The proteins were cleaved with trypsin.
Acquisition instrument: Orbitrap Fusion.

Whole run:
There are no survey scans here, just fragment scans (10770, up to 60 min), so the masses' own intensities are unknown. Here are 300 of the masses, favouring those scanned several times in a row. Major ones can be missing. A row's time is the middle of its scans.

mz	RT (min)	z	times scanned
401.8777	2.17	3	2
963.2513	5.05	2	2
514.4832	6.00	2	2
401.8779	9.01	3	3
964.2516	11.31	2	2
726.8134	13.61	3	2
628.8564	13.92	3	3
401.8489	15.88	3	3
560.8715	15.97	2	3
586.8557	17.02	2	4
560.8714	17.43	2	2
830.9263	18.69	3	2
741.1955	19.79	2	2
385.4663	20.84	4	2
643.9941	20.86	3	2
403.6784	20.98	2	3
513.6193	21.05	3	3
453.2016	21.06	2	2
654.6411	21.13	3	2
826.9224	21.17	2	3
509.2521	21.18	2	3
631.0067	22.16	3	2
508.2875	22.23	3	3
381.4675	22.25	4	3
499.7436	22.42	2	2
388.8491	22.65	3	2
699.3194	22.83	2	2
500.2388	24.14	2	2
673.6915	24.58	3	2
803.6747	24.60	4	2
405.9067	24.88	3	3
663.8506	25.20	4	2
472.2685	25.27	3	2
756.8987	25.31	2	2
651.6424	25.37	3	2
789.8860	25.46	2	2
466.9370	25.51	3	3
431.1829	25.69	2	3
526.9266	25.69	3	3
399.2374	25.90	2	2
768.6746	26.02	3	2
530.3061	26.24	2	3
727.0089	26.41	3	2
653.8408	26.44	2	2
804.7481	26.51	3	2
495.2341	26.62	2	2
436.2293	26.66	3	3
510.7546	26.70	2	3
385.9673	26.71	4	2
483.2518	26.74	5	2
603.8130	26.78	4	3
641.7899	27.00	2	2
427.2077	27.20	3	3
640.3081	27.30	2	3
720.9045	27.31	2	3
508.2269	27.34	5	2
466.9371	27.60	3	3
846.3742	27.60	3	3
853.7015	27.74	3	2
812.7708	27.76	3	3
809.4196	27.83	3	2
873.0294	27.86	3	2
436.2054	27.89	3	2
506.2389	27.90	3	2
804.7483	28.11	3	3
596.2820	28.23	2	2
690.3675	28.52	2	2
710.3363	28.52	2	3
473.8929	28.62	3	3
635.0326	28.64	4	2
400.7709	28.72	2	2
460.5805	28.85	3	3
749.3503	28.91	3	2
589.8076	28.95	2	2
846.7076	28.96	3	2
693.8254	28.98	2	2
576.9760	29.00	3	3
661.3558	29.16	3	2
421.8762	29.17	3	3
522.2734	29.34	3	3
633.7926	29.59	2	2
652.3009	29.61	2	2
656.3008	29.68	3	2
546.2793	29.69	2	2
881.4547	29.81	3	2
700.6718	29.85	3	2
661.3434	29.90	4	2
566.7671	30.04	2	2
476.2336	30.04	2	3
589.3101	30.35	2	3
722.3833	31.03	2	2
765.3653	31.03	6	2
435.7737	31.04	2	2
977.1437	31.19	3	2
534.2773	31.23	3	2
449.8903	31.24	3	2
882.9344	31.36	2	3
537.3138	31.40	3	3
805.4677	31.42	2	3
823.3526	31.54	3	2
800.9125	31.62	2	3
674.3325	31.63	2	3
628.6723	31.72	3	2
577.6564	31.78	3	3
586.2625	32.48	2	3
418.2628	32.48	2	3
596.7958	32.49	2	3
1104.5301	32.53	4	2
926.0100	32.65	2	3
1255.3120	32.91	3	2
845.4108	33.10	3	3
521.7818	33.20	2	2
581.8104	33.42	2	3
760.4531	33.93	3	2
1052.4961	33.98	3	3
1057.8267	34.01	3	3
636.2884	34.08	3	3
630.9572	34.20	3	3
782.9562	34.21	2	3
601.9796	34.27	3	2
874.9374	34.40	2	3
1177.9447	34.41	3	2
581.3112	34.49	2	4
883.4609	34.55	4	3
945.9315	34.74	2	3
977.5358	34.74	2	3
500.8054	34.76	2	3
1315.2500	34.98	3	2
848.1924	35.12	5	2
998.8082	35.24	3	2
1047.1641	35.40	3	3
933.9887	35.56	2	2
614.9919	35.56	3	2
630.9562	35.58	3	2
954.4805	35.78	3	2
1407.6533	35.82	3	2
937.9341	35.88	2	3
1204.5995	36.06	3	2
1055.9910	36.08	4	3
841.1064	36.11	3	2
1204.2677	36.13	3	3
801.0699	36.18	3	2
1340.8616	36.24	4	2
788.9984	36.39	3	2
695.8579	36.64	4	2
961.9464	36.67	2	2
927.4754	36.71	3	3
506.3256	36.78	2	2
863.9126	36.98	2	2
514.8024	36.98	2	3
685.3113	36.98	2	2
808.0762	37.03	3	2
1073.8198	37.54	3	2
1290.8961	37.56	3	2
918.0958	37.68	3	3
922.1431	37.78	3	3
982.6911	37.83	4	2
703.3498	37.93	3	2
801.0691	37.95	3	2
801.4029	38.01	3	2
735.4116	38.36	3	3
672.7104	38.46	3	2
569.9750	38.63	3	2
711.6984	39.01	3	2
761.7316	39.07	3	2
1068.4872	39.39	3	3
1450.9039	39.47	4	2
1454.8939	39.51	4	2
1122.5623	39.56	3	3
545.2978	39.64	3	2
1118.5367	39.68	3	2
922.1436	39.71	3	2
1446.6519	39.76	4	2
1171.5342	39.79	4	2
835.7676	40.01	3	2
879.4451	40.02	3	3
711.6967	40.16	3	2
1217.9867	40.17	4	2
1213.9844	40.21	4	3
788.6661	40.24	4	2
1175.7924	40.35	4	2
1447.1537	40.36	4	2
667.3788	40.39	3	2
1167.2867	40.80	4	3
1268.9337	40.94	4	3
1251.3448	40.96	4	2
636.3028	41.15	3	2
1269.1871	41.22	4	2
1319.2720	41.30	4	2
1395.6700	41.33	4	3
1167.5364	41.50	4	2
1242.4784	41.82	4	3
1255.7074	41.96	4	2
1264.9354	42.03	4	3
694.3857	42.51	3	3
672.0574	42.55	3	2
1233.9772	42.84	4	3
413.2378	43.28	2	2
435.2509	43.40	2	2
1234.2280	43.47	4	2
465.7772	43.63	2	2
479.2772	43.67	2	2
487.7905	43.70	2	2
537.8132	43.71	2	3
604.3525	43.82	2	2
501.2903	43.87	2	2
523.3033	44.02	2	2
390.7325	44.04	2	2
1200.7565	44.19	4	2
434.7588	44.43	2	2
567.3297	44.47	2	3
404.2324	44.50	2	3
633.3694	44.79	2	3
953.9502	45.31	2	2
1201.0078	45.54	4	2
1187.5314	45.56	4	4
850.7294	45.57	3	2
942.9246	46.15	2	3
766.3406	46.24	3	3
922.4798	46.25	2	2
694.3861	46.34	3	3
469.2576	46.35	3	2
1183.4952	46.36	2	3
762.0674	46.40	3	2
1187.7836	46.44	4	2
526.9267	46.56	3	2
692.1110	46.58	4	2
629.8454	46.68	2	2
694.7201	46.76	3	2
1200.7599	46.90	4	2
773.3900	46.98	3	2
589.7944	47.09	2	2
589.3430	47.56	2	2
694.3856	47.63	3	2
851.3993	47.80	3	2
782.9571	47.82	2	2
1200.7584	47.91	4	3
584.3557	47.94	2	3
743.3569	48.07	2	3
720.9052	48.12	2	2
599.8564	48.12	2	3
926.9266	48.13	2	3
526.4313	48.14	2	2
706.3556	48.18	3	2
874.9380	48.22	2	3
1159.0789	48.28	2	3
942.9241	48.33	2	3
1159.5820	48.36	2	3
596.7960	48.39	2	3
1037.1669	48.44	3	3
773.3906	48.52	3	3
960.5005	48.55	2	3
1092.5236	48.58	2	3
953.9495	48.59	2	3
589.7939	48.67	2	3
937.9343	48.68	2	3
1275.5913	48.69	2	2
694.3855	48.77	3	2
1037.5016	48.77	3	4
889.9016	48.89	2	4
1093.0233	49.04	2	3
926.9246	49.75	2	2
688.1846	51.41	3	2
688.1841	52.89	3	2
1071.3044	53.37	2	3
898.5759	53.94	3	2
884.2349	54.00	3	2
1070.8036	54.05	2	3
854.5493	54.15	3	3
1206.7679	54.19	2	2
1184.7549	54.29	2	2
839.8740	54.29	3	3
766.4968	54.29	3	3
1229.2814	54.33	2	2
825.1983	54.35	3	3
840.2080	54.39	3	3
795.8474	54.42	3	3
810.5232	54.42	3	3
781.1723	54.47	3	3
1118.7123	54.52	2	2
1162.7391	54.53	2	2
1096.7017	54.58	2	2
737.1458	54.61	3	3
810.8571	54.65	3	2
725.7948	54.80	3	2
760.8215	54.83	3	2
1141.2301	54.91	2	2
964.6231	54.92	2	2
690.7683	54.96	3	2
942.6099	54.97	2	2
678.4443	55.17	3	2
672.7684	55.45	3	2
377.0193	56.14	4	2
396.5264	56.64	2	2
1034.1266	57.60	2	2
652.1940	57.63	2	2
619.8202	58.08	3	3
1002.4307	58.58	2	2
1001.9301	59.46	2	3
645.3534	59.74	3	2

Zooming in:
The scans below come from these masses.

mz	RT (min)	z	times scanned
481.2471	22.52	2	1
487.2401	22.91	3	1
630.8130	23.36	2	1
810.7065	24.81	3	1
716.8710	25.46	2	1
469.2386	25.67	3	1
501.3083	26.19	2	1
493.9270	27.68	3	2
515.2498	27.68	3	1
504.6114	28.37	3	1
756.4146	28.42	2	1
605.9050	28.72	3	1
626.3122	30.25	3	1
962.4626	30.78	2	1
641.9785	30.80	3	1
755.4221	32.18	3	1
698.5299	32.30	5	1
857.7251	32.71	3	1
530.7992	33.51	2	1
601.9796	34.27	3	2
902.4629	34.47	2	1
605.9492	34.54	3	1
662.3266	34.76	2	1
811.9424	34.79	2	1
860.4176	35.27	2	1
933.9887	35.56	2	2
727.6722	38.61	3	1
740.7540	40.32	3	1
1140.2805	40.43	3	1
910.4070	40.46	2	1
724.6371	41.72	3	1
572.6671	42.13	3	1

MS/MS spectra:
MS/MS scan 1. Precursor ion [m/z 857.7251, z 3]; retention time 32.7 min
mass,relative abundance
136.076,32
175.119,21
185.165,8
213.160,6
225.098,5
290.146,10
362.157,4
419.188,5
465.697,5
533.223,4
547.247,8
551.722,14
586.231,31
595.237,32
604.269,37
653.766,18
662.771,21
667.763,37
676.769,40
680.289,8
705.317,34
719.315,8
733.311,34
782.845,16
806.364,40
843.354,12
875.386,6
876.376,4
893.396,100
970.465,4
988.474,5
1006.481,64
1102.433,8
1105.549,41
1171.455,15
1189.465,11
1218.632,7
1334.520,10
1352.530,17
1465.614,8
Rank 1: SHHGNFYSGDSYIVLSTTGEEDR
Estimated probability: 90%
Could also be: none close
Fragment matches:
175.119: y1 +R
290.146: y2 +D
419.188: y3 +E
225.098: b2 +SH
362.157: b3 +H
533.223: b5 +GN
680.289: b6 +F
843.354: b7 +Y
465.697: b8^2 +S
1102.433: b10 +GD
551.722: b10^2
1189.465: b11 +S
595.237: b11^2
1352.530: b12 +Y
676.769: b12^2
1465.614: b13 +I
733.311: b13^2
782.845: b14^2 +V
876.376: y8-H2O
1171.455: b11-H2O
586.231: b11-H2O^2
1334.520: b12-H2O
667.763: b12-H2O^2
185.165: internal IV-CO
213.160: internal IV
136.076: immonium Y

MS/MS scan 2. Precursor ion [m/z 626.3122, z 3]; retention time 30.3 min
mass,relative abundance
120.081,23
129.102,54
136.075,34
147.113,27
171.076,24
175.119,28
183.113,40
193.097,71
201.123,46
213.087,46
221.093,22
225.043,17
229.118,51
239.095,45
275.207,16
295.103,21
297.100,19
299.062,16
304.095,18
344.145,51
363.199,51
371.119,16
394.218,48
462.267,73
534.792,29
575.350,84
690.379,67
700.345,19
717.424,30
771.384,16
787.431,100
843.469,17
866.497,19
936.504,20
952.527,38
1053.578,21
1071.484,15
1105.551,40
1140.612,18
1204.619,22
Rank 1: GYINSHVSGSSPDLVSTR at M+1
Estimated probability: 99%
Could also be: none close
Fragment matches:
175.119: y1 +R
363.199: y3 +ST
462.267: y4 +V
575.350: y5 +L
690.379: y6 +D
787.431: y7 +P
394.218: y7^2
1105.551: y11
1204.619: y12 +V
221.093: b2 +GY
771.384: b7
1071.484: b11-H2O
193.097: a2
201.123: internal DL-CO
213.087: internal PD
229.118: internal DL
136.075: immonium Y

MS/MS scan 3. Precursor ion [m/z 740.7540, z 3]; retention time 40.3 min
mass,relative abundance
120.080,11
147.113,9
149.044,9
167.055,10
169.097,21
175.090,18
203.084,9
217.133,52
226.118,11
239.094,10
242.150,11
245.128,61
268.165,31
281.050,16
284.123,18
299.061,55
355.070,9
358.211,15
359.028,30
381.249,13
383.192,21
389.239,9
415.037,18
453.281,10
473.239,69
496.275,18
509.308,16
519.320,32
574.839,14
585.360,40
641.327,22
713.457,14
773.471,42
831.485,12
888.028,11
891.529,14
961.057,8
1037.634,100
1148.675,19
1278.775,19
Rank 1: MAPFLDPAVIQPQVKPVLEK
Estimated probability: 90%
Could also be: none close
Fragment matches:
147.113: y1 +K
389.239: y3 +LE
585.360: y5 +PV
713.457: y6 +K
1037.634: y9 +PQV
519.320: y9^2
1278.775: y11 +IQ
773.471: y14^2 +PAV
961.057: y17^2 +FLD
203.084: b2 +MA
1148.675: y10-NH3
574.839: y10-NH3^2
175.090: a2
268.165: internal PAV
284.123: internal DPA
358.211: internal PFL
381.249: internal PAVI
383.192: internal DPAV
453.281: internal PQVK
473.239: internal PFLD
509.308: internal PAVIQ
641.327: internal PFLDPA
120.080: immonium F

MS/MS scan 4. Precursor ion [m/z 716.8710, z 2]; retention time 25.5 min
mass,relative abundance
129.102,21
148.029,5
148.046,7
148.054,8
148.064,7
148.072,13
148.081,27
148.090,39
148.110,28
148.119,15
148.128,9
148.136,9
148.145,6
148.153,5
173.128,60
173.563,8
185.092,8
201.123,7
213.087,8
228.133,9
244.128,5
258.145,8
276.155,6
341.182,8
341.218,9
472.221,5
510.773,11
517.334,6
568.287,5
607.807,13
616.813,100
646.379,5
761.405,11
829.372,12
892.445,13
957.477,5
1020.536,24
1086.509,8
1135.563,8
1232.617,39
Rank 1: TVPDKMDEIKEK
Estimated probability: 99%
Could also be: none close
Fragment matches:
276.155: y2 +EK
517.334: y4 +IK
646.379: y5 +E
761.405: y6 +D
892.445: y7 +M
1020.536: y8 +K
510.773: y8^2
1135.563: y9 +D
568.287: y9^2
1232.617: y10 +P
616.813: y10^2
201.123: b2 +TV
129.102: y1-H2O
258.145: y2-H2O
607.807: y10-H2O^2
173.128: a2
185.092: internal PD-CO
213.087: internal PD
244.128: internal DK
341.182: internal PDK
472.221: internal PDKM

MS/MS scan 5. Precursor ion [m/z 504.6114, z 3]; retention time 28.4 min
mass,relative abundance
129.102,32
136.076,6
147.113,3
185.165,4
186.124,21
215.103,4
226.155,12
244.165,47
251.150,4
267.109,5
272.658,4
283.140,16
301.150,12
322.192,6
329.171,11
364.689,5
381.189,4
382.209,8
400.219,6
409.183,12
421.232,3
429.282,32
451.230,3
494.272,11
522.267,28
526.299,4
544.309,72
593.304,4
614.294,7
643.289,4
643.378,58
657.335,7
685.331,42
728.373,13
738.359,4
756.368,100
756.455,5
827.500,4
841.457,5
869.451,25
Rank 1: AAEHLYAIVDGKPK
Estimated probability: 99%
Could also be: none close
Fragment matches:
147.113: y1 +K
244.165: y2 +P
429.282: y4 +GK
544.309: y5 +D
272.658: y5^2
643.378: y6 +V
322.192: y6^2
756.455: y7 +I
827.500: y8 +A
409.183: b4
522.267: b5 +L
685.331: b6 +Y
756.368: b7 +A
869.451: b8 +I
129.102: y1-H2O
226.155: y2-H2O
526.299: y5-H2O
738.359: b7-H2O
381.189: a4
494.272: a5
657.335: a6
728.373: a7
841.457: a8
186.124: internal GK
215.103: internal VD
251.150: internal HL
267.109: internal EH
301.150: internal DGK
400.219: internal VDGK
451.230: internal AEHL
136.076: immonium Y

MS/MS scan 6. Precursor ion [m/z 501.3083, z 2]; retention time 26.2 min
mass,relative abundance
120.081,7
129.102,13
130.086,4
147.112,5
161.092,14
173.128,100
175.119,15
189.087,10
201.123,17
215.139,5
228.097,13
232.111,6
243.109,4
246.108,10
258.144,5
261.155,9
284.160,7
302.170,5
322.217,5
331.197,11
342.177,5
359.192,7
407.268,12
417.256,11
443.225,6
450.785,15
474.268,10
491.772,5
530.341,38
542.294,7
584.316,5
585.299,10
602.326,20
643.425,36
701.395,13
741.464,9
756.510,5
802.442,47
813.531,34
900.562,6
Rank 1: TSGLILNKR
Estimated probability: 99%
Could also be: none close
Fragment matches:
175.119: y1 +R
417.256: y3 +NK
530.341: y4 +L
643.425: y5 +I
322.217: y5^2
756.510: y6 +L
813.531: y7 +G
407.268: y7^2
900.562: y8 +S
450.785: y8^2
189.087: b2 +TS
246.108: b3 +G
359.192: b4 +L
228.097: b3-H2O
161.092: a2
331.197: a4
258.144: internal SGL
Looks chimeric with: SITVQNVNK/2 at m/z 501.78, with y1 147.112, b2 201.123, y2 261.155, b3 302.170, y4 474.268, y5 602.326, y6 701.395, y7 802.442

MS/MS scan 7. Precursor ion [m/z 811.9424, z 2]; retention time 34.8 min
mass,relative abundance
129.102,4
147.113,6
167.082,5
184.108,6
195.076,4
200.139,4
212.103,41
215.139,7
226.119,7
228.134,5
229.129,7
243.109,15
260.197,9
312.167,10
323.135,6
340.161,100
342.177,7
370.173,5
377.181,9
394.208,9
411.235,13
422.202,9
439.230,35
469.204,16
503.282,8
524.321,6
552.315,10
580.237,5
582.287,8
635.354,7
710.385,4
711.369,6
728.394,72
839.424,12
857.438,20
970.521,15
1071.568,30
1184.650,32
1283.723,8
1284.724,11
Rank 1: PNQVLTIEPQNELK
Estimated probability: 99%
Could also be: none close
Fragment matches:
147.113: y1 +K
260.197: y2 +L
503.282: y4 +NE
728.394: y6 +PQ
857.438: y7 +E
970.521: y8 +I
1071.568: y9 +T
1184.650: y10 +L
1283.723: y11 +V
212.103: b2 +PN
340.161: b3 +Q
439.230: b4 +V
552.315: b5 +L
129.102: y1-H2O
710.385: y6-H2O
711.369: y6-NH3
839.424: y7-H2O
195.076: b2-NH3
323.135: b3-NH3
422.202: b4-NH3
635.354: b6-H2O
184.108: a2
312.167: a3
411.235: a4
524.321: a5
200.139: internal QV-CO
215.139: internal LT
226.119: internal PQ
228.134: internal QV
243.109: internal NQ
342.177: internal NQV
469.204: internal EPQN
582.287: internal PQNEL
1284.724: y11 M+1

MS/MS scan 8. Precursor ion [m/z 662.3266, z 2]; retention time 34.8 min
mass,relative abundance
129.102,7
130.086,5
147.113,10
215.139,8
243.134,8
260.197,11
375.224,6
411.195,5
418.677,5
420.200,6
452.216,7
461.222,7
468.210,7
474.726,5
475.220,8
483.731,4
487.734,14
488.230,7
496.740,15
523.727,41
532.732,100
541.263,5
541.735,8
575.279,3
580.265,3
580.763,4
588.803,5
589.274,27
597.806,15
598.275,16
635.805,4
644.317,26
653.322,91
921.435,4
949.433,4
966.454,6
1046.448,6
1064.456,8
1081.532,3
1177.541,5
Rank 1: ELLEQQGIDIK + a calcium ion in place of two protons (+37.947 Da) (site open)
Estimated probability: 90%
Could also be: none close
Fragment matches:
147.113: y1 +K
260.197: y2 +I
375.224: y3 +D
541.263: y9^2
597.806: y10^2 +L
243.134: b2 +EL
949.433: b8
1064.456: b9 +D
1177.541: b10 +I
129.102: y1-H2O
130.086: y1-NH3
588.803: y10-H2O^2
1046.448: b9-H2O
215.139: a2
921.435: a8
653.322: prec-H2O^2

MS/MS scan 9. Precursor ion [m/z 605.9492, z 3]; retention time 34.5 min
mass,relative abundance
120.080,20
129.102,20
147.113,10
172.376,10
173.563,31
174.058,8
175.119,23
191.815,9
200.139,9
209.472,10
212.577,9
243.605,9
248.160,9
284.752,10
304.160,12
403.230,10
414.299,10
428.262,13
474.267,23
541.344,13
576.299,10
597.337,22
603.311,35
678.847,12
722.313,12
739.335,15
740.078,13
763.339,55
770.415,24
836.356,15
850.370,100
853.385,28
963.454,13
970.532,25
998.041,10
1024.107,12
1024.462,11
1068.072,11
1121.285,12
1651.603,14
Rank 1: NKSFFDNISC[Carbamidomethyl]EAVER
Estimated probability: 99%
Could also be: none close
Fragment matches:
175.119: y1 +R
304.160: y2 +E
403.230: y3 +V
474.267: y4 +A
603.311: y5 +E
763.339: y6 +C[Carbamidomethyl]
850.370: y7 +S
963.454: y8 +I
739.335: b6
853.385: b7 +N
722.313: b6-NH3
836.356: b7-NH3
120.080: immonium F

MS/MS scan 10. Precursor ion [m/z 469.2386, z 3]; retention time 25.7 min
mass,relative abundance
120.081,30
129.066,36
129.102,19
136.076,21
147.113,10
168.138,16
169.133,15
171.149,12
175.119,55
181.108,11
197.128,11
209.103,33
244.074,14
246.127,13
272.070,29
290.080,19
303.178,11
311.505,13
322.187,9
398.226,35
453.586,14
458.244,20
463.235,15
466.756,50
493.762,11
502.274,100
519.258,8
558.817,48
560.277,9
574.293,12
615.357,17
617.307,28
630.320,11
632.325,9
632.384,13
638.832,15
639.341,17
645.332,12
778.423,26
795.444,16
Rank 1: EC[Carbamidomethyl]IAHYSTLRR
Estimated probability: 99%
Could also be: none close
Fragment matches:
175.119: y1 +R
632.384: y5
795.444: y6 +Y
398.226: y6^2
466.756: y7^2 +H
502.274: y8^2 +A
558.817: y9^2 +I
638.832: y10^2 +C[Carbamidomethyl]
290.080: b2 +EC[Carbamidomethyl]
615.357: y5-NH3
778.423: y6-NH3
458.244: y7-NH3^2
493.762: y8-NH3^2
630.320: y10-NH3^2
272.070: b2-H2O
463.235: prec-H2O^3
181.108: internal AH-CO
209.103: internal AH
322.187: internal IAH
136.076: immonium Y

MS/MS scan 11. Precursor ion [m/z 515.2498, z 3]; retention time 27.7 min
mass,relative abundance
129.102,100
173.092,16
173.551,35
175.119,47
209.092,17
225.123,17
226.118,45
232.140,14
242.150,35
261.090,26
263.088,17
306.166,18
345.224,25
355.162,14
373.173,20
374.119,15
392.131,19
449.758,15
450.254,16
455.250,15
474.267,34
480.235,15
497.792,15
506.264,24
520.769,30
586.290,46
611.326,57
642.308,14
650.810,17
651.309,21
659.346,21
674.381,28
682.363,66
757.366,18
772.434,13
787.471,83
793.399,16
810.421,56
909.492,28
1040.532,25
Rank 1: DKEMMVQAHELGR
Estimated probability: 99%
Could also be: none close
Fragment matches:
175.119: y1 +R
232.140: y2 +G
345.224: y3 +L
474.267: y4 +E
611.326: y5 +H
306.166: y5^2
682.363: y6 +A
810.421: y7 +Q
909.492: y8 +V
455.250: y8^2
1040.532: y9 +M
520.769: y9^2
586.290: y10^2 +M
650.810: y11^2 +E
373.173: b3 +DKE
793.399: y7-NH3
226.118: b2-H2O
355.162: b3-H2O
261.090: internal EM
263.088: internal MM
374.119: internal EMM-H2O
392.131: internal EMM
651.309: y11^2 M+1

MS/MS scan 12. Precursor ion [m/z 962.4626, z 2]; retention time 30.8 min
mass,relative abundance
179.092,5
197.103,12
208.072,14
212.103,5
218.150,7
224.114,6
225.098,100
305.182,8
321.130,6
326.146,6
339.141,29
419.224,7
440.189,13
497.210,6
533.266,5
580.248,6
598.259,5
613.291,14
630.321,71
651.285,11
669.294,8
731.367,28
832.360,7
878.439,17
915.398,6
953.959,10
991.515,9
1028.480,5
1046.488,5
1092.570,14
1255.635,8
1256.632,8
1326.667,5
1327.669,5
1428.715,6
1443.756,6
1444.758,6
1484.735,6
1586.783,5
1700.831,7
Rank 1: SHNTGTAYTLFTPNNSAK
Estimated probability: 99%
Could also be: none close
Fragment matches:
218.150: y2 +AK
305.182: y3 +S
419.224: y4 +N
533.266: y5 +N
630.321: y6 +P
731.367: y7 +T
878.439: y8 +F
991.515: y9 +L
1092.570: y10 +T
1255.635: y11 +Y
1326.667: y12 +A
1484.735: y14 +GT
225.098: b2 +SH
339.141: b3 +N
440.189: b4 +T
497.210: b5 +G
598.259: b6 +T
669.294: b7 +A
832.360: b8 +Y
1046.488: b10 +TL
613.291: y6-NH3
321.130: b3-H2O
580.248: b6-H2O
651.285: b7-H2O
915.398: b9-H2O
1028.480: b10-H2O
197.103: a2
212.103: internal PN
326.146: internal PNN
1256.632: y11 M+1
1327.669: y12 M+1

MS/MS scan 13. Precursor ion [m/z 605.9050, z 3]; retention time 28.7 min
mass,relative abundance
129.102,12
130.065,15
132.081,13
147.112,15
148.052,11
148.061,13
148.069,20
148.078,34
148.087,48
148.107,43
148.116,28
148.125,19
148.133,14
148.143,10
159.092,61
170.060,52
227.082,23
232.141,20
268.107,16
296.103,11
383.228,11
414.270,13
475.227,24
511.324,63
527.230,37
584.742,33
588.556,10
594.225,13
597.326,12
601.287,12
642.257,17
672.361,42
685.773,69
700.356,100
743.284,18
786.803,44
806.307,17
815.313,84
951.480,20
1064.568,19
Rank 1: WGSDSDDC[Carbamidomethyl]FRDNEGR
Estimated probability: 99%
Could also be: none close
Fragment matches:
232.141: y2 +GR
475.227: y4 +NE
527.230: y8^2
584.742: y9^2 +D
642.257: y10^2 +D
685.773: y11^2 +S
743.284: y12^2 +D
786.803: y13^2 +S
815.313: y14^2 +G
806.307: y14-H2O^2
159.092: immonium W

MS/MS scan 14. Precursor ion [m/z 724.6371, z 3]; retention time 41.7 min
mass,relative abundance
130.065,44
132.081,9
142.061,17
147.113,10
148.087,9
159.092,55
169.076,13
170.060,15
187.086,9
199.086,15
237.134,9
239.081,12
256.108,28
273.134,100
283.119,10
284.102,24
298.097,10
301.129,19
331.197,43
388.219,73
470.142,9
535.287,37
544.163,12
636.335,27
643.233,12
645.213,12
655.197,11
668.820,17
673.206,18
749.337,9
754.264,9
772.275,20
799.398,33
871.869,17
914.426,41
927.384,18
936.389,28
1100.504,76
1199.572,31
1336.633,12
Rank 1: NWEDMC[Carbamidomethyl]HVWDYTFGPSK
Estimated probability: 98%
Could also be: none close
Fragment matches:
147.113: y1 +K
331.197: y3 +PS
388.219: y4 +G
535.287: y5 +F
636.335: y6 +T
799.398: y7 +Y
914.426: y8 +D
1100.504: y9 +W
1199.572: y10 +V
1336.633: y11 +H
668.820: y11^2
871.869: y14^2 +DMC[Carbamidomethyl]
936.389: y15^2 +E
301.129: b2 +NW
927.384: y15-H2O^2
283.119: b2-H2O
284.102: b2-NH3
273.134: a2
237.134: internal HV
298.097: internal C[Carbamidomethyl]H
544.163: internal DMC[Carbamidomethyl]H
159.092: immonium W

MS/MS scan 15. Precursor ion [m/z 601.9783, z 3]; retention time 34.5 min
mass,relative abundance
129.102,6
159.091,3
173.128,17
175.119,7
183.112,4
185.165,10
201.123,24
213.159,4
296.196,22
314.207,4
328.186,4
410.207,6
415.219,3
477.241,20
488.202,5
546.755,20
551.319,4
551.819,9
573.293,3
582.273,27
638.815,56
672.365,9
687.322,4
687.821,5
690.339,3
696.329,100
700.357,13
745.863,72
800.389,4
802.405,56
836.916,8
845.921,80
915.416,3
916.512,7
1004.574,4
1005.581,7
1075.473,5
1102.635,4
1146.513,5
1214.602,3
Rank 1: ISLVDLAGSERADSSGAR
Estimated probability: 99%
Could also be: none close
Fragment matches:
175.119: y1 +R
477.241: y5
410.207: y8^2 +RAD
546.755: y11^2 +GSE
582.273: y12^2 +A
638.815: y13^2 +L
696.329: y14^2 +D
745.863: y15^2 +V
802.405: y16^2 +L
845.921: y17^2 +S
201.123: b2 +IS
314.207: b3 +L
1075.473: y11-NH3
1146.513: y12-NH3
687.322: y14-H2O^2
687.821: y14-NH3^2
836.916: y17-H2O^2
183.112: b2-H2O
296.196: b3-H2O
173.128: a2
185.165: internal LV-CO
213.159: internal LV
328.186: internal LVD
415.219: internal SLVD

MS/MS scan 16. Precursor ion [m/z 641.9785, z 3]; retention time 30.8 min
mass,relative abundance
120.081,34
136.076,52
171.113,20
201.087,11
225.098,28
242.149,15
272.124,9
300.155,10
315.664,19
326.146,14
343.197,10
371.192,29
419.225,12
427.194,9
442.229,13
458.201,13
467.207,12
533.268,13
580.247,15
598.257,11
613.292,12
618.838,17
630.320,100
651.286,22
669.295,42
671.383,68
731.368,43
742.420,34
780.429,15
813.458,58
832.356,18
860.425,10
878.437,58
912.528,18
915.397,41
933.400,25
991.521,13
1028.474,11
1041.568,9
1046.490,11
Same neutral mass as scan 12, in a different charge state and at about the same time. Recurring here: that scan's b8, b10, y4, y5, y6, y7, y8 and y9.
Rank 1: SHNTGTAYTLFTPNNSAK
Estimated probability: 99%
Could also be: none close
Fragment matches:
419.225: y4
533.268: y5 +N
630.320: y6 +P
315.664: y6^2
731.368: y7 +T
878.437: y8 +F
991.521: y9 +L
225.098: b2 +SH
598.257: b6
669.295: b7 +A
832.356: b8 +Y
933.400: b9 +T
467.207: b9^2
1046.490: b10 +L
613.292: y6-NH3
860.425: y8-H2O
580.247: b6-H2O
651.286: b7-H2O
326.146: b7-H2O^2
915.397: b9-H2O
458.201: b9-H2O^2
1028.474: b10-H2O
427.194: internal TPNN
120.081: immonium F
136.076: immonium Y

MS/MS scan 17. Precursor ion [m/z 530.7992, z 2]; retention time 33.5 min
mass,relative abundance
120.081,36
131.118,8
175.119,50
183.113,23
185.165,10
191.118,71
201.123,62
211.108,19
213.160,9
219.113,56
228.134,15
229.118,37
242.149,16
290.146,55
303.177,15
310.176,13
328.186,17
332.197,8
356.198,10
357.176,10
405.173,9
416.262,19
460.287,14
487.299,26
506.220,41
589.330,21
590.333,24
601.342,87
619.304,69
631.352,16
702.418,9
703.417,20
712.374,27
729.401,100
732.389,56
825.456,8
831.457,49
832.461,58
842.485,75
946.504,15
Rank 1: AFLQNALQR
Estimated probability: 99%
Could also be: none close
Fragment matches:
175.119: y1 +R
303.177: y2 +Q
416.262: y3 +L
487.299: y4 +A
601.342: y5 +N
729.401: y6 +Q
842.485: y7 +L
219.113: b2 +AF
332.197: b3 +L
712.374: y6-NH3
825.456: y7-NH3
191.118: a2
242.149: internal LQ
120.081: immonium F

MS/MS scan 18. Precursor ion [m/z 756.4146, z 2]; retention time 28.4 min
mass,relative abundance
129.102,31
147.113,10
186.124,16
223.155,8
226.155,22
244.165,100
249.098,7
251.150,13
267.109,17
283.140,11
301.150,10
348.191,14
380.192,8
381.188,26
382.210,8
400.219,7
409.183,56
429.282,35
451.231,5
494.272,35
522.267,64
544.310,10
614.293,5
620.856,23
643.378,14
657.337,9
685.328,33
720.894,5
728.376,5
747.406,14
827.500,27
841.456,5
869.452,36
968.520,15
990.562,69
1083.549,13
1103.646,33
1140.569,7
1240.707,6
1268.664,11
Same neutral mass as scan 5, in a different charge state and at about the same time. The peaks in common include scan 5's b6, b8, y1, y2, y4, y5, y6 and y8.
Rank 1: AAEHLYAIVDGKPK
Estimated probability: 99%
Could also be: none close
Fragment matches:
147.113: y1 +K
244.165: y2 +P
429.282: y4 +GK
544.310: y5 +D
643.378: y6 +V
827.500: y8 +AI
990.562: y9 +Y
1103.646: y10 +L
1240.707: y11 +H
620.856: y11^2
720.894: y13^2 +AE
409.183: b4
522.267: b5 +L
685.328: b6 +Y
869.452: b8 +AI
968.520: b9 +V
1083.549: b10 +D
1140.569: b11 +G
1268.664: b12 +K
129.102: y1-H2O
226.155: y2-H2O
381.188: a4
494.272: a5
657.337: a6
841.456: a8
747.406: prec-H2O^2
186.124: internal GK
223.155: internal HL-CO
249.098: internal EH-H2O
251.150: internal HL
267.109: internal EH
301.150: internal DGK
348.191: internal LYA
380.192: internal EHL
400.219: internal VDGK
451.231: internal AEHL

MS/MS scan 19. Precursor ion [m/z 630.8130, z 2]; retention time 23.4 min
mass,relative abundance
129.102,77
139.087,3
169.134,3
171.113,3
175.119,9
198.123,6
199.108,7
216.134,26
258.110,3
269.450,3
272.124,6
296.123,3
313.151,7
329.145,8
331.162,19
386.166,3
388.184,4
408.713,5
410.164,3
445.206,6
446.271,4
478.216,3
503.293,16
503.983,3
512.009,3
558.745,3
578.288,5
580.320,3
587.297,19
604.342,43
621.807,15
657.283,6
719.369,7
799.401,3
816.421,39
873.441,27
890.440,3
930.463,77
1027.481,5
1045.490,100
Rank 1: SKDGGPDTGGTLR
Estimated probability: 99%
Could also be: none close
Fragment matches:
175.119: y1 +R
446.271: y4 +GTL
503.293: y5 +G
604.342: y6 +T
719.369: y7 +D
816.421: y8 +P
408.713: y8^2
873.441: y9 +G
930.463: y10 +G
1045.490: y11 +D
587.297: y12^2 +K
216.134: b2 +SK
331.162: b3 +D
388.184: b4 +G
445.206: b5 +G
657.283: b7 +PD
329.145: b7^2
799.401: y8-NH3
1027.481: y11-H2O
578.288: y12-H2O^2
198.123: b2-H2O
199.108: b2-NH3
313.151: b3-H2O
621.807: prec-H2O^2

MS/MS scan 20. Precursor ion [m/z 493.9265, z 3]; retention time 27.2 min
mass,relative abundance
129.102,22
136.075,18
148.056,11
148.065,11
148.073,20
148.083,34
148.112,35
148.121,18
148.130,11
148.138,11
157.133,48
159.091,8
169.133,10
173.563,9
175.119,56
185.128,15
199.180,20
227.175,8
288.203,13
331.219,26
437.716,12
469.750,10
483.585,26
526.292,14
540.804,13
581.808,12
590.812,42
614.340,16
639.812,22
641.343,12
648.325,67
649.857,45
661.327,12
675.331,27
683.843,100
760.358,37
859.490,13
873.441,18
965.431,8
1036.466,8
Rank 1: IADELQHINDRR
Estimated probability: 99%
Could also be: none close
Fragment matches:
175.119: y1 +R
331.219: y2 +R
469.750: y7^2
526.292: y8^2 +L
590.812: y9^2 +E
648.325: y10^2 +D
683.843: y11^2 +A
185.128: b2 +IA
581.808: y9-H2O^2
639.812: y10-NH3^2
675.331: y11-NH3^2
157.133: a2

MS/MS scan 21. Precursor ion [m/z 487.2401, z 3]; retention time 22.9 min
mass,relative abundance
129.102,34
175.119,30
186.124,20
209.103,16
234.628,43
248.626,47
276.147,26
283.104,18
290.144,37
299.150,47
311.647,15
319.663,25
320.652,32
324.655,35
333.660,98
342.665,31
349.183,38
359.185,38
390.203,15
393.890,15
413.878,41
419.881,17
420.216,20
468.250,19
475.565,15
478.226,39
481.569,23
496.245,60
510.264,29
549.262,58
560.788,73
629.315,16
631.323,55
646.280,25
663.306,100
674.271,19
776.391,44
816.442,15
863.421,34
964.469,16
Rank 1: RMAHTSLNAESSR
Estimated probability: 99%
Could also be: none close
Fragment matches:
175.119: y1 +R
349.183: y3 +SS
478.226: y4 +E
549.262: y5 +A
663.306: y6 +N
776.391: y7 +L
863.421: y8 +S
964.469: y9 +T
359.185: b3 +RMA
496.245: b4 +H
248.626: b4^2
299.150: b5^2 +T
342.665: b6^2 +S
646.280: y6-NH3
290.144: b5-H2O^2
333.660: b6-H2O^2
390.203: b7-H2O^2
468.250: a4
481.569: prec-NH3^3
209.103: internal AH

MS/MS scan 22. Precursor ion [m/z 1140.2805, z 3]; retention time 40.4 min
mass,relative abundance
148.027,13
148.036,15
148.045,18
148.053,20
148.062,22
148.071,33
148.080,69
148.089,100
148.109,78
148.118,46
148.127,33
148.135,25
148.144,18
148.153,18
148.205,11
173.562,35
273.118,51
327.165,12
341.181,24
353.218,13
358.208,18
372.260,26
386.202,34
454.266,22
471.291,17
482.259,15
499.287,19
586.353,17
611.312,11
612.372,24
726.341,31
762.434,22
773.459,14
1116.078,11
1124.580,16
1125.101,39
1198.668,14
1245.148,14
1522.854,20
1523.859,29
Rank 1: TGNLLLTSGVVDPQTGQVDPNLGQQISVVDKPK at M+1
Estimated probability: 85%
Could also be: none of these (confidence 15%)
Fragment matches:
372.260: y3 +KPK
586.353: y5 +VD
1198.668: y11
1522.854: y14 +PNL
273.118: b3 +TGN
386.202: b4 +L
499.287: b5 +L
612.372: b6 +L
1116.078: y21-NH3^2
482.259: b5-NH3
358.208: a4
471.291: a5
327.165: internal PQT
341.181: internal DKP
611.312: internal PQTGQV
1523.859: y14 M+1

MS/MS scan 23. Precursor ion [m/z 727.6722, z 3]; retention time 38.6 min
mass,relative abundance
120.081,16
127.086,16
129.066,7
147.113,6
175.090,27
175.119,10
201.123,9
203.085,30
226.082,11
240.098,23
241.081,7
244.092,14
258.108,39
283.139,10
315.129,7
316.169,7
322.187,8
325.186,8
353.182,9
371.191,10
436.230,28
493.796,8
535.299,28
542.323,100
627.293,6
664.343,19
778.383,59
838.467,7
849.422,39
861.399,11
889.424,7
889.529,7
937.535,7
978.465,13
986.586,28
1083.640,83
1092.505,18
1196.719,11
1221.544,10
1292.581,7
Rank 1: AMLSGPGQFAENEANEVNFR
Estimated probability: 99%
Could also be: none close
Fragment matches:
175.119: y1 +R
322.187: y2 +F
436.230: y3 +N
535.299: y4 +V
664.343: y5 +E
778.383: y6 +N
849.422: y7 +A
978.465: y8 +E
1092.505: y9 +N
1221.544: y10 +E
1292.581: y11 +A
861.399: y15^2
203.085: b2 +AM
316.169: b3 +L
889.424: b9
175.090: a2
201.123: internal LS
226.082: internal EN-H2O
244.092: internal EN
283.139: internal PGQ
315.129: internal AEN
120.081: immonium F

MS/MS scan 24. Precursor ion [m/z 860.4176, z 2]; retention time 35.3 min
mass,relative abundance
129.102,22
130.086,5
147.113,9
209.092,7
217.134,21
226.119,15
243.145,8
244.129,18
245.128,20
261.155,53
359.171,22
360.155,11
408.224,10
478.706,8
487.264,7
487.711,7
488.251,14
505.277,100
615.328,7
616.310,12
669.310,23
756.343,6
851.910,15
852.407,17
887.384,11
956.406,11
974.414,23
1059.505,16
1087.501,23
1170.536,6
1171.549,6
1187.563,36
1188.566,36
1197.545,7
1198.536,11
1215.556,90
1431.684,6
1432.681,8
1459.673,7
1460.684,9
Rank 1: RPNWDSMSLQPFNK
Estimated probability: 99%
Could also be: none close
Fragment matches:
147.113: y1 +K
261.155: y2 +N
408.224: y3 +F
505.277: y4 +P
669.310: b5
756.343: b6 +S
887.384: b7 +M
974.414: b8 +S
487.711: b8^2
1087.501: b9 +L
1215.556: b10 +Q
1459.673: b12 +PF
129.102: y1-H2O
130.086: y1-NH3
243.145: y2-H2O
244.129: y2-NH3
487.264: y4-H2O
488.251: y4-NH3
616.310: y5-NH3
956.406: b8-H2O
478.706: b8-H2O^2
1197.545: b10-H2O
1198.536: b10-NH3
1059.505: a9
1187.563: a10
1431.684: a12
851.910: prec-NH3^2
217.134: internal PF-CO
226.119: internal QP
245.128: internal PF
359.171: internal PFN
852.407: prec-NH3^2 M+1
1188.566: a10 M+1
1432.681: a12 M+1
1460.684: b12 M+1

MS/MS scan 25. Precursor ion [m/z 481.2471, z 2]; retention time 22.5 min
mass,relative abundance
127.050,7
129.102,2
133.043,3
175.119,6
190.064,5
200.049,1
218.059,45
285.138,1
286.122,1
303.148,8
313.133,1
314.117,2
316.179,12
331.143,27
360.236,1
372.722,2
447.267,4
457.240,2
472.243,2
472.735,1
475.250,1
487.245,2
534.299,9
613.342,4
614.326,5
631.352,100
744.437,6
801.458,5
Rank 1: C[Carbamidomethyl]GLPSSGKR
Estimated probability: 99%
Could also be: none close
Fragment matches:
175.119: y1 +R
360.236: y3 +GK
447.267: y4 +S
534.299: y5 +S
631.352: y6 +P
316.179: y6^2
744.437: y7 +L
372.722: y7^2
801.458: y8 +G
218.059: b2 +C[Carbamidomethyl]G
331.143: b3 +L
613.342: y6-H2O
614.326: y6-NH3
200.049: b2-H2O
313.133: b3-H2O
133.043: a1
190.064: a2
303.148: a3
472.243: prec-H2O^2
472.735: prec-NH3^2
457.240: internal PSSGK

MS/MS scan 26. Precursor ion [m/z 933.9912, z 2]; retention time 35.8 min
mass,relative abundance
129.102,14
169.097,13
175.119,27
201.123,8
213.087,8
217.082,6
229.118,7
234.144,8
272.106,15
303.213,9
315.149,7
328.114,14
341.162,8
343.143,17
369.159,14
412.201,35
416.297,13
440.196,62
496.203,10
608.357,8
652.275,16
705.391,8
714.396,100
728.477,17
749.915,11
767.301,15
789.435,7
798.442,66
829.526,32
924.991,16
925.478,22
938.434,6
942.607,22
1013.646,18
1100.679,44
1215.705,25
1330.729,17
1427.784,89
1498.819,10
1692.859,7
Rank 1: C[Pyro-carbamidomethyl]KPAPDDSALTQALLKR
Estimated probability: 75%
Could also be: none of these (confidence 25%)
Fragment matches:
175.119: y1 +R
303.213: y2 +K
416.297: y3 +L
728.477: y6 +QAL
829.526: y7 +T
942.607: y8 +L
1013.646: y9 +A
1100.679: y10 +S
1215.705: y11 +D
608.357: y11^2
1330.729: y12 +D
1427.784: y13 +P
714.396: y13^2
1498.819: y14 +A
749.915: y14^2
798.442: y15^2 +P
272.106: b2 +C[Pyro-carbamidomethyl]K
369.159: b3 +P
440.196: b4 +A
652.275: b6 +PD
767.301: b7 +D
1692.859: b16
705.391: y13-H2O^2
789.435: y15-H2O^2
341.162: a3
412.201: a4
924.991: prec-H2O^2
925.478: prec-NH3^2
169.097: internal PA
213.087: internal PD
328.114: internal PDD
496.203: internal PAPDD

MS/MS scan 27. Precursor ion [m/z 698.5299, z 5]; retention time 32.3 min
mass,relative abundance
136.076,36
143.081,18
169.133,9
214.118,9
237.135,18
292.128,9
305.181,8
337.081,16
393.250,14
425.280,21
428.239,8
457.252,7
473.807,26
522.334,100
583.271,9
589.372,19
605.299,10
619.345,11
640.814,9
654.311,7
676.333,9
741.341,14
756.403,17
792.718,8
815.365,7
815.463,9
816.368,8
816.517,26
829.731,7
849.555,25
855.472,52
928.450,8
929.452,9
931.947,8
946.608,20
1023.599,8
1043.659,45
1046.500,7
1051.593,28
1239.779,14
Rank 1: AAATGYDTAYQAAAATQAAHAHAHAAAAAASAYDASK
Estimated probability: 90%
Could also be: none close
Fragment matches:
305.181: y3 +ASK
583.271: y5 +YD
654.311: y6 +A
741.341: y7 +S
931.947: y20^2
1046.500: y22^2 +TQ
792.718: y26^3
143.081: b2 +AA
214.118: b3 +A
136.076: immonium Y
Looks chimeric with: VHPEPPVVPVPPPPKPAIVK/3 at m/z 698.75, with b2 237.135, b7 756.403, y8 849.555, b8 855.472, y9 946.608, y10 1043.659, b10 1051.593, y12 1239.779

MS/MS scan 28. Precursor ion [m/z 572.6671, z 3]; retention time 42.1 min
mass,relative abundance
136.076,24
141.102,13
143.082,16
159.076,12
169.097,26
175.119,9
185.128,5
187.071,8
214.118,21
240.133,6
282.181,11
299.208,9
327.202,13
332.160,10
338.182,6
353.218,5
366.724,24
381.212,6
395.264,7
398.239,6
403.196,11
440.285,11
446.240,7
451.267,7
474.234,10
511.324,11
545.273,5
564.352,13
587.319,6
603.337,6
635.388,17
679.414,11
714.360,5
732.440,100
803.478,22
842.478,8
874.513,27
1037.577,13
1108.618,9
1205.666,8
Rank 1: AAALLAPAYAAPALLYR
Estimated probability: 99%
Could also be: none close
Fragment matches:
175.119: y1 +R
338.182: y2 +Y
451.267: y3 +L
564.352: y4 +L
635.388: y5 +A
732.440: y6 +P
366.724: y6^2
803.478: y7 +A
874.513: y8 +A
1037.577: y9 +Y
1108.618: y10 +A
1205.666: y11 +P
603.337: y11^2
143.082: b2 +AA
214.118: b3 +A
327.202: b4 +L
440.285: b5 +L
511.324: b6 +A
679.414: b8 +PA
842.478: b9 +Y
299.208: a4
141.102: internal AP-CO
169.097: internal AP
185.128: internal AL
240.133: internal APA
282.181: internal LAP
332.160: internal PAY
353.218: internal LAPA
395.264: internal LLAP
403.196: internal APAY
474.234: internal PAYAA
136.076: immonium Y

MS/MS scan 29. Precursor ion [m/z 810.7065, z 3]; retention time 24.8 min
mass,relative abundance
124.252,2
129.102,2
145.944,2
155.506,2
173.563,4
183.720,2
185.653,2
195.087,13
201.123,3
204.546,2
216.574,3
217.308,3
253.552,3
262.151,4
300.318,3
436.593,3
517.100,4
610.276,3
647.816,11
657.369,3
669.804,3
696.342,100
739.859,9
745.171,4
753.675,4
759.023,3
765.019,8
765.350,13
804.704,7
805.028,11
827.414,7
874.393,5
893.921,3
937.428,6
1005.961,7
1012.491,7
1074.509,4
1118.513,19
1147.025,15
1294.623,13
Rank 1: HGPQHSTRPENDTVSLN[Ammonia-loss]GEESR
Estimated probability: 35%
Could also be: none of these (confidence 65%)
Fragment matches:
262.151: y2 +SR
874.393: y8
1074.509: y10 +TV
765.350: y14^2
893.921: y16^2 +TR
937.428: y17^2 +S
1005.961: y18^2 +H
1118.513: y20^2 +PQ
1147.025: y21^2 +G
765.019: y21^3
195.087: b2 +HG
669.804: b12-H2O^2
804.704: prec-H2O^3
805.028: prec-NH3^3

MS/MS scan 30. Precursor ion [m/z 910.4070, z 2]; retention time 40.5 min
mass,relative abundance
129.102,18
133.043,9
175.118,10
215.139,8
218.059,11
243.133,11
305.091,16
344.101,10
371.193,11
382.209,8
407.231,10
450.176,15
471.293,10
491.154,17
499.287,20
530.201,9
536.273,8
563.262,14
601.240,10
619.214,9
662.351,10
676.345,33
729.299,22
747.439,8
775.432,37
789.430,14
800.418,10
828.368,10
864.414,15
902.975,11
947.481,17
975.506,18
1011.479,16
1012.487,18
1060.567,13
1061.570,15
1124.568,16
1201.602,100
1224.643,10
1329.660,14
Rank 1: C[Carbamidomethyl]GSGEQPEWILLC[Carbamidomethyl]DR
Estimated probability: 99%
Could also be: none close
Fragment matches:
175.118: y1 +R
450.176: y3 +C[Carbamidomethyl]D
563.262: y4 +L
676.345: y5 +L
789.430: y6 +I
975.506: y7 +W
1201.602: y9 +PE
1329.660: y10 +Q
218.059: b2 +C[Carbamidomethyl]G
305.091: b3 +S
491.154: b5 +GE
619.214: b6 +Q
344.101: b4-H2O
133.043: a1
Looks chimeric with: LYKGDVVPTC[Carbamidomethyl]GGGAQVIFNDVEM[Oxidation]LK/3 at m/z 909.46, with y3 407.231, y4 536.273, b7 775.432, y7 864.414, y8 1011.479, y9 1124.568

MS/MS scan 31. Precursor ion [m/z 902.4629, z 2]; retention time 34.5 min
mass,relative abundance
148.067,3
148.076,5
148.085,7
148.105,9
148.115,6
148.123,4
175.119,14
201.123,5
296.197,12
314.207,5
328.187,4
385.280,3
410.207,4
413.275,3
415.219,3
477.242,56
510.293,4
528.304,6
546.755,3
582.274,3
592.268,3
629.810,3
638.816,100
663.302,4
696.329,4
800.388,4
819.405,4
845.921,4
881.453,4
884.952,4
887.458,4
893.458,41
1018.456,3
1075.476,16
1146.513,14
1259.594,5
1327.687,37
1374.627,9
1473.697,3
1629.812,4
The same neutral mass as scan 15, at another charge and at about the same time. The peaks in common include that scan's b3, y1, y5, y11^2, y12^2, y13^2, y14^2 and y17^2.
Rank 1: ISLVDLAGSERADSSGAR
Estimated probability: 99%
Could also be: none close
Fragment matches:
175.119: y1 +R
477.242: y5
592.268: y6 +D
663.302: y7 +A
819.405: y8 +R
546.755: y11^2 +GSE
582.274: y12^2 +A
638.816: y13^2 +L
696.329: y14^2 +D
845.921: y17^2 +SLV
201.123: b2 +IS
314.207: b3 +L
413.275: b4 +V
528.304: b5 +D
1327.687: b13
1629.812: b17
1018.456: y10-NH3
1075.476: y11-NH3
1146.513: y12-NH3
1259.594: y13-NH3
629.810: y13-H2O^2
1374.627: y14-NH3
1473.697: y15-NH3
296.197: b3-H2O
510.293: b5-H2O
385.280: a4
893.458: prec-H2O^2
328.187: internal LVD
415.219: internal SLVD

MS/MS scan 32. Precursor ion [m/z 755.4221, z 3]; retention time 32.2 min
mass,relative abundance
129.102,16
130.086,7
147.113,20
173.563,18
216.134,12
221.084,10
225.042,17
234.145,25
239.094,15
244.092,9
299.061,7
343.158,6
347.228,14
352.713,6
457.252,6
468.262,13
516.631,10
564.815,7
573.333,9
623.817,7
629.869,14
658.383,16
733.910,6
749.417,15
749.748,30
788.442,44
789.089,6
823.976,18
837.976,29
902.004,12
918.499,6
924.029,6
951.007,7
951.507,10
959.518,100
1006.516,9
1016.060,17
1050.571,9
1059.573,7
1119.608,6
Rank 1: GSLRVREHPILGPYVQDLSK
Estimated probability: 99%
Could also be: none close
Fragment matches:
147.113: y1 +K
234.145: y2 +S
347.228: y3 +L
1006.516: y9
1119.608: y10 +L
733.910: y13^2 +HPI
468.262: b8^2
573.333: b10^2 +PI
629.869: b11^2 +L
658.383: b12^2 +G
788.442: b14^2 +PY
837.976: b15^2 +V
902.004: b16^2 +Q
959.518: b17^2 +D
1016.060: b18^2 +L
1059.573: b19^2 +S
129.102: y1-H2O
130.086: y1-NH3
216.134: y2-H2O
564.815: b10-NH3^2
951.007: b17-NH3^2
1050.571: b19-H2O^2
749.417: prec-H2O^3
749.748: prec-NH3^3
244.092: internal QD
343.158: internal VQD
951.507: b17-NH3^2 M+1

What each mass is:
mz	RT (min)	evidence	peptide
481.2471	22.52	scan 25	C[Carbamidomethyl]GLPSSGKR
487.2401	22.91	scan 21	RMAHTSLNAESSR
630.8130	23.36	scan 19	SKDGGPDTGGTLR
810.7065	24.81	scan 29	HGPQHSTRPENDTVSLN[Ammonia-loss]GEESR (only a guess)
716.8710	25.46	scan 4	TVPDKMDEIKEK
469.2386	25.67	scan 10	EC[Carbamidomethyl]IAHYSTLRR
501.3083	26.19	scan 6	TSGLILNKR
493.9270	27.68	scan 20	IADELQHINDRR
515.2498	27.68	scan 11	DKEMMVQAHELGR
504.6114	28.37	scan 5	AAEHLYAIVDGKPK
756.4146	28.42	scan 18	AAEHLYAIVDGKPK
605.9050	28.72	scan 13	WGSDSDDC[Carbamidomethyl]FRDNEGR
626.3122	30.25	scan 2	GYINSHVSGSSPDLVSTR at M+1
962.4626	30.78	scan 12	SHNTGTAYTLFTPNNSAK
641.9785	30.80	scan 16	SHNTGTAYTLFTPNNSAK
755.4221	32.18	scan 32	GSLRVREHPILGPYVQDLSK
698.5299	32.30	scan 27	AAATGYDTAYQAAAATQAAHAHAHAAAAAASAYDASK
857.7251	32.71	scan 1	SHHGNFYSGDSYIVLSTTGEEDR
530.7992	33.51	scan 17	AFLQNALQR
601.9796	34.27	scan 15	ISLVDLAGSERADSSGAR
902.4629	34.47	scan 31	ISLVDLAGSERADSSGAR
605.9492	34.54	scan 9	NKSFFDNISC[Carbamidomethyl]EAVER
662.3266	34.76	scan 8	ELLEQQGIDIK plus a calcium ion in place of two protons (+37.947 Da), site not determined
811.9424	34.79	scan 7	PNQVLTIEPQNELK
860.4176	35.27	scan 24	RPNWDSMSLQPFNK
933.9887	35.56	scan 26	C[Pyro-carbamidomethyl]KPAPDDSALTQALLKR (uncertain)
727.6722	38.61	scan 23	AMLSGPGQFAENEANEVNFR
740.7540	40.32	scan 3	MAPFLDPAVIQPQVKPVLEK
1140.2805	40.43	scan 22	TGNLLLTSGVVDPQTGQVDPNLGQQISVVDKPK at M+1
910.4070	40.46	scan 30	C[Carbamidomethyl]GSGEQPEWILLC[Carbamidomethyl]DR
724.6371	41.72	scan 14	NWEDMC[Carbamidomethyl]HVWDYTFGPSK
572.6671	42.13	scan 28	AAALLAPAYAAPALLYR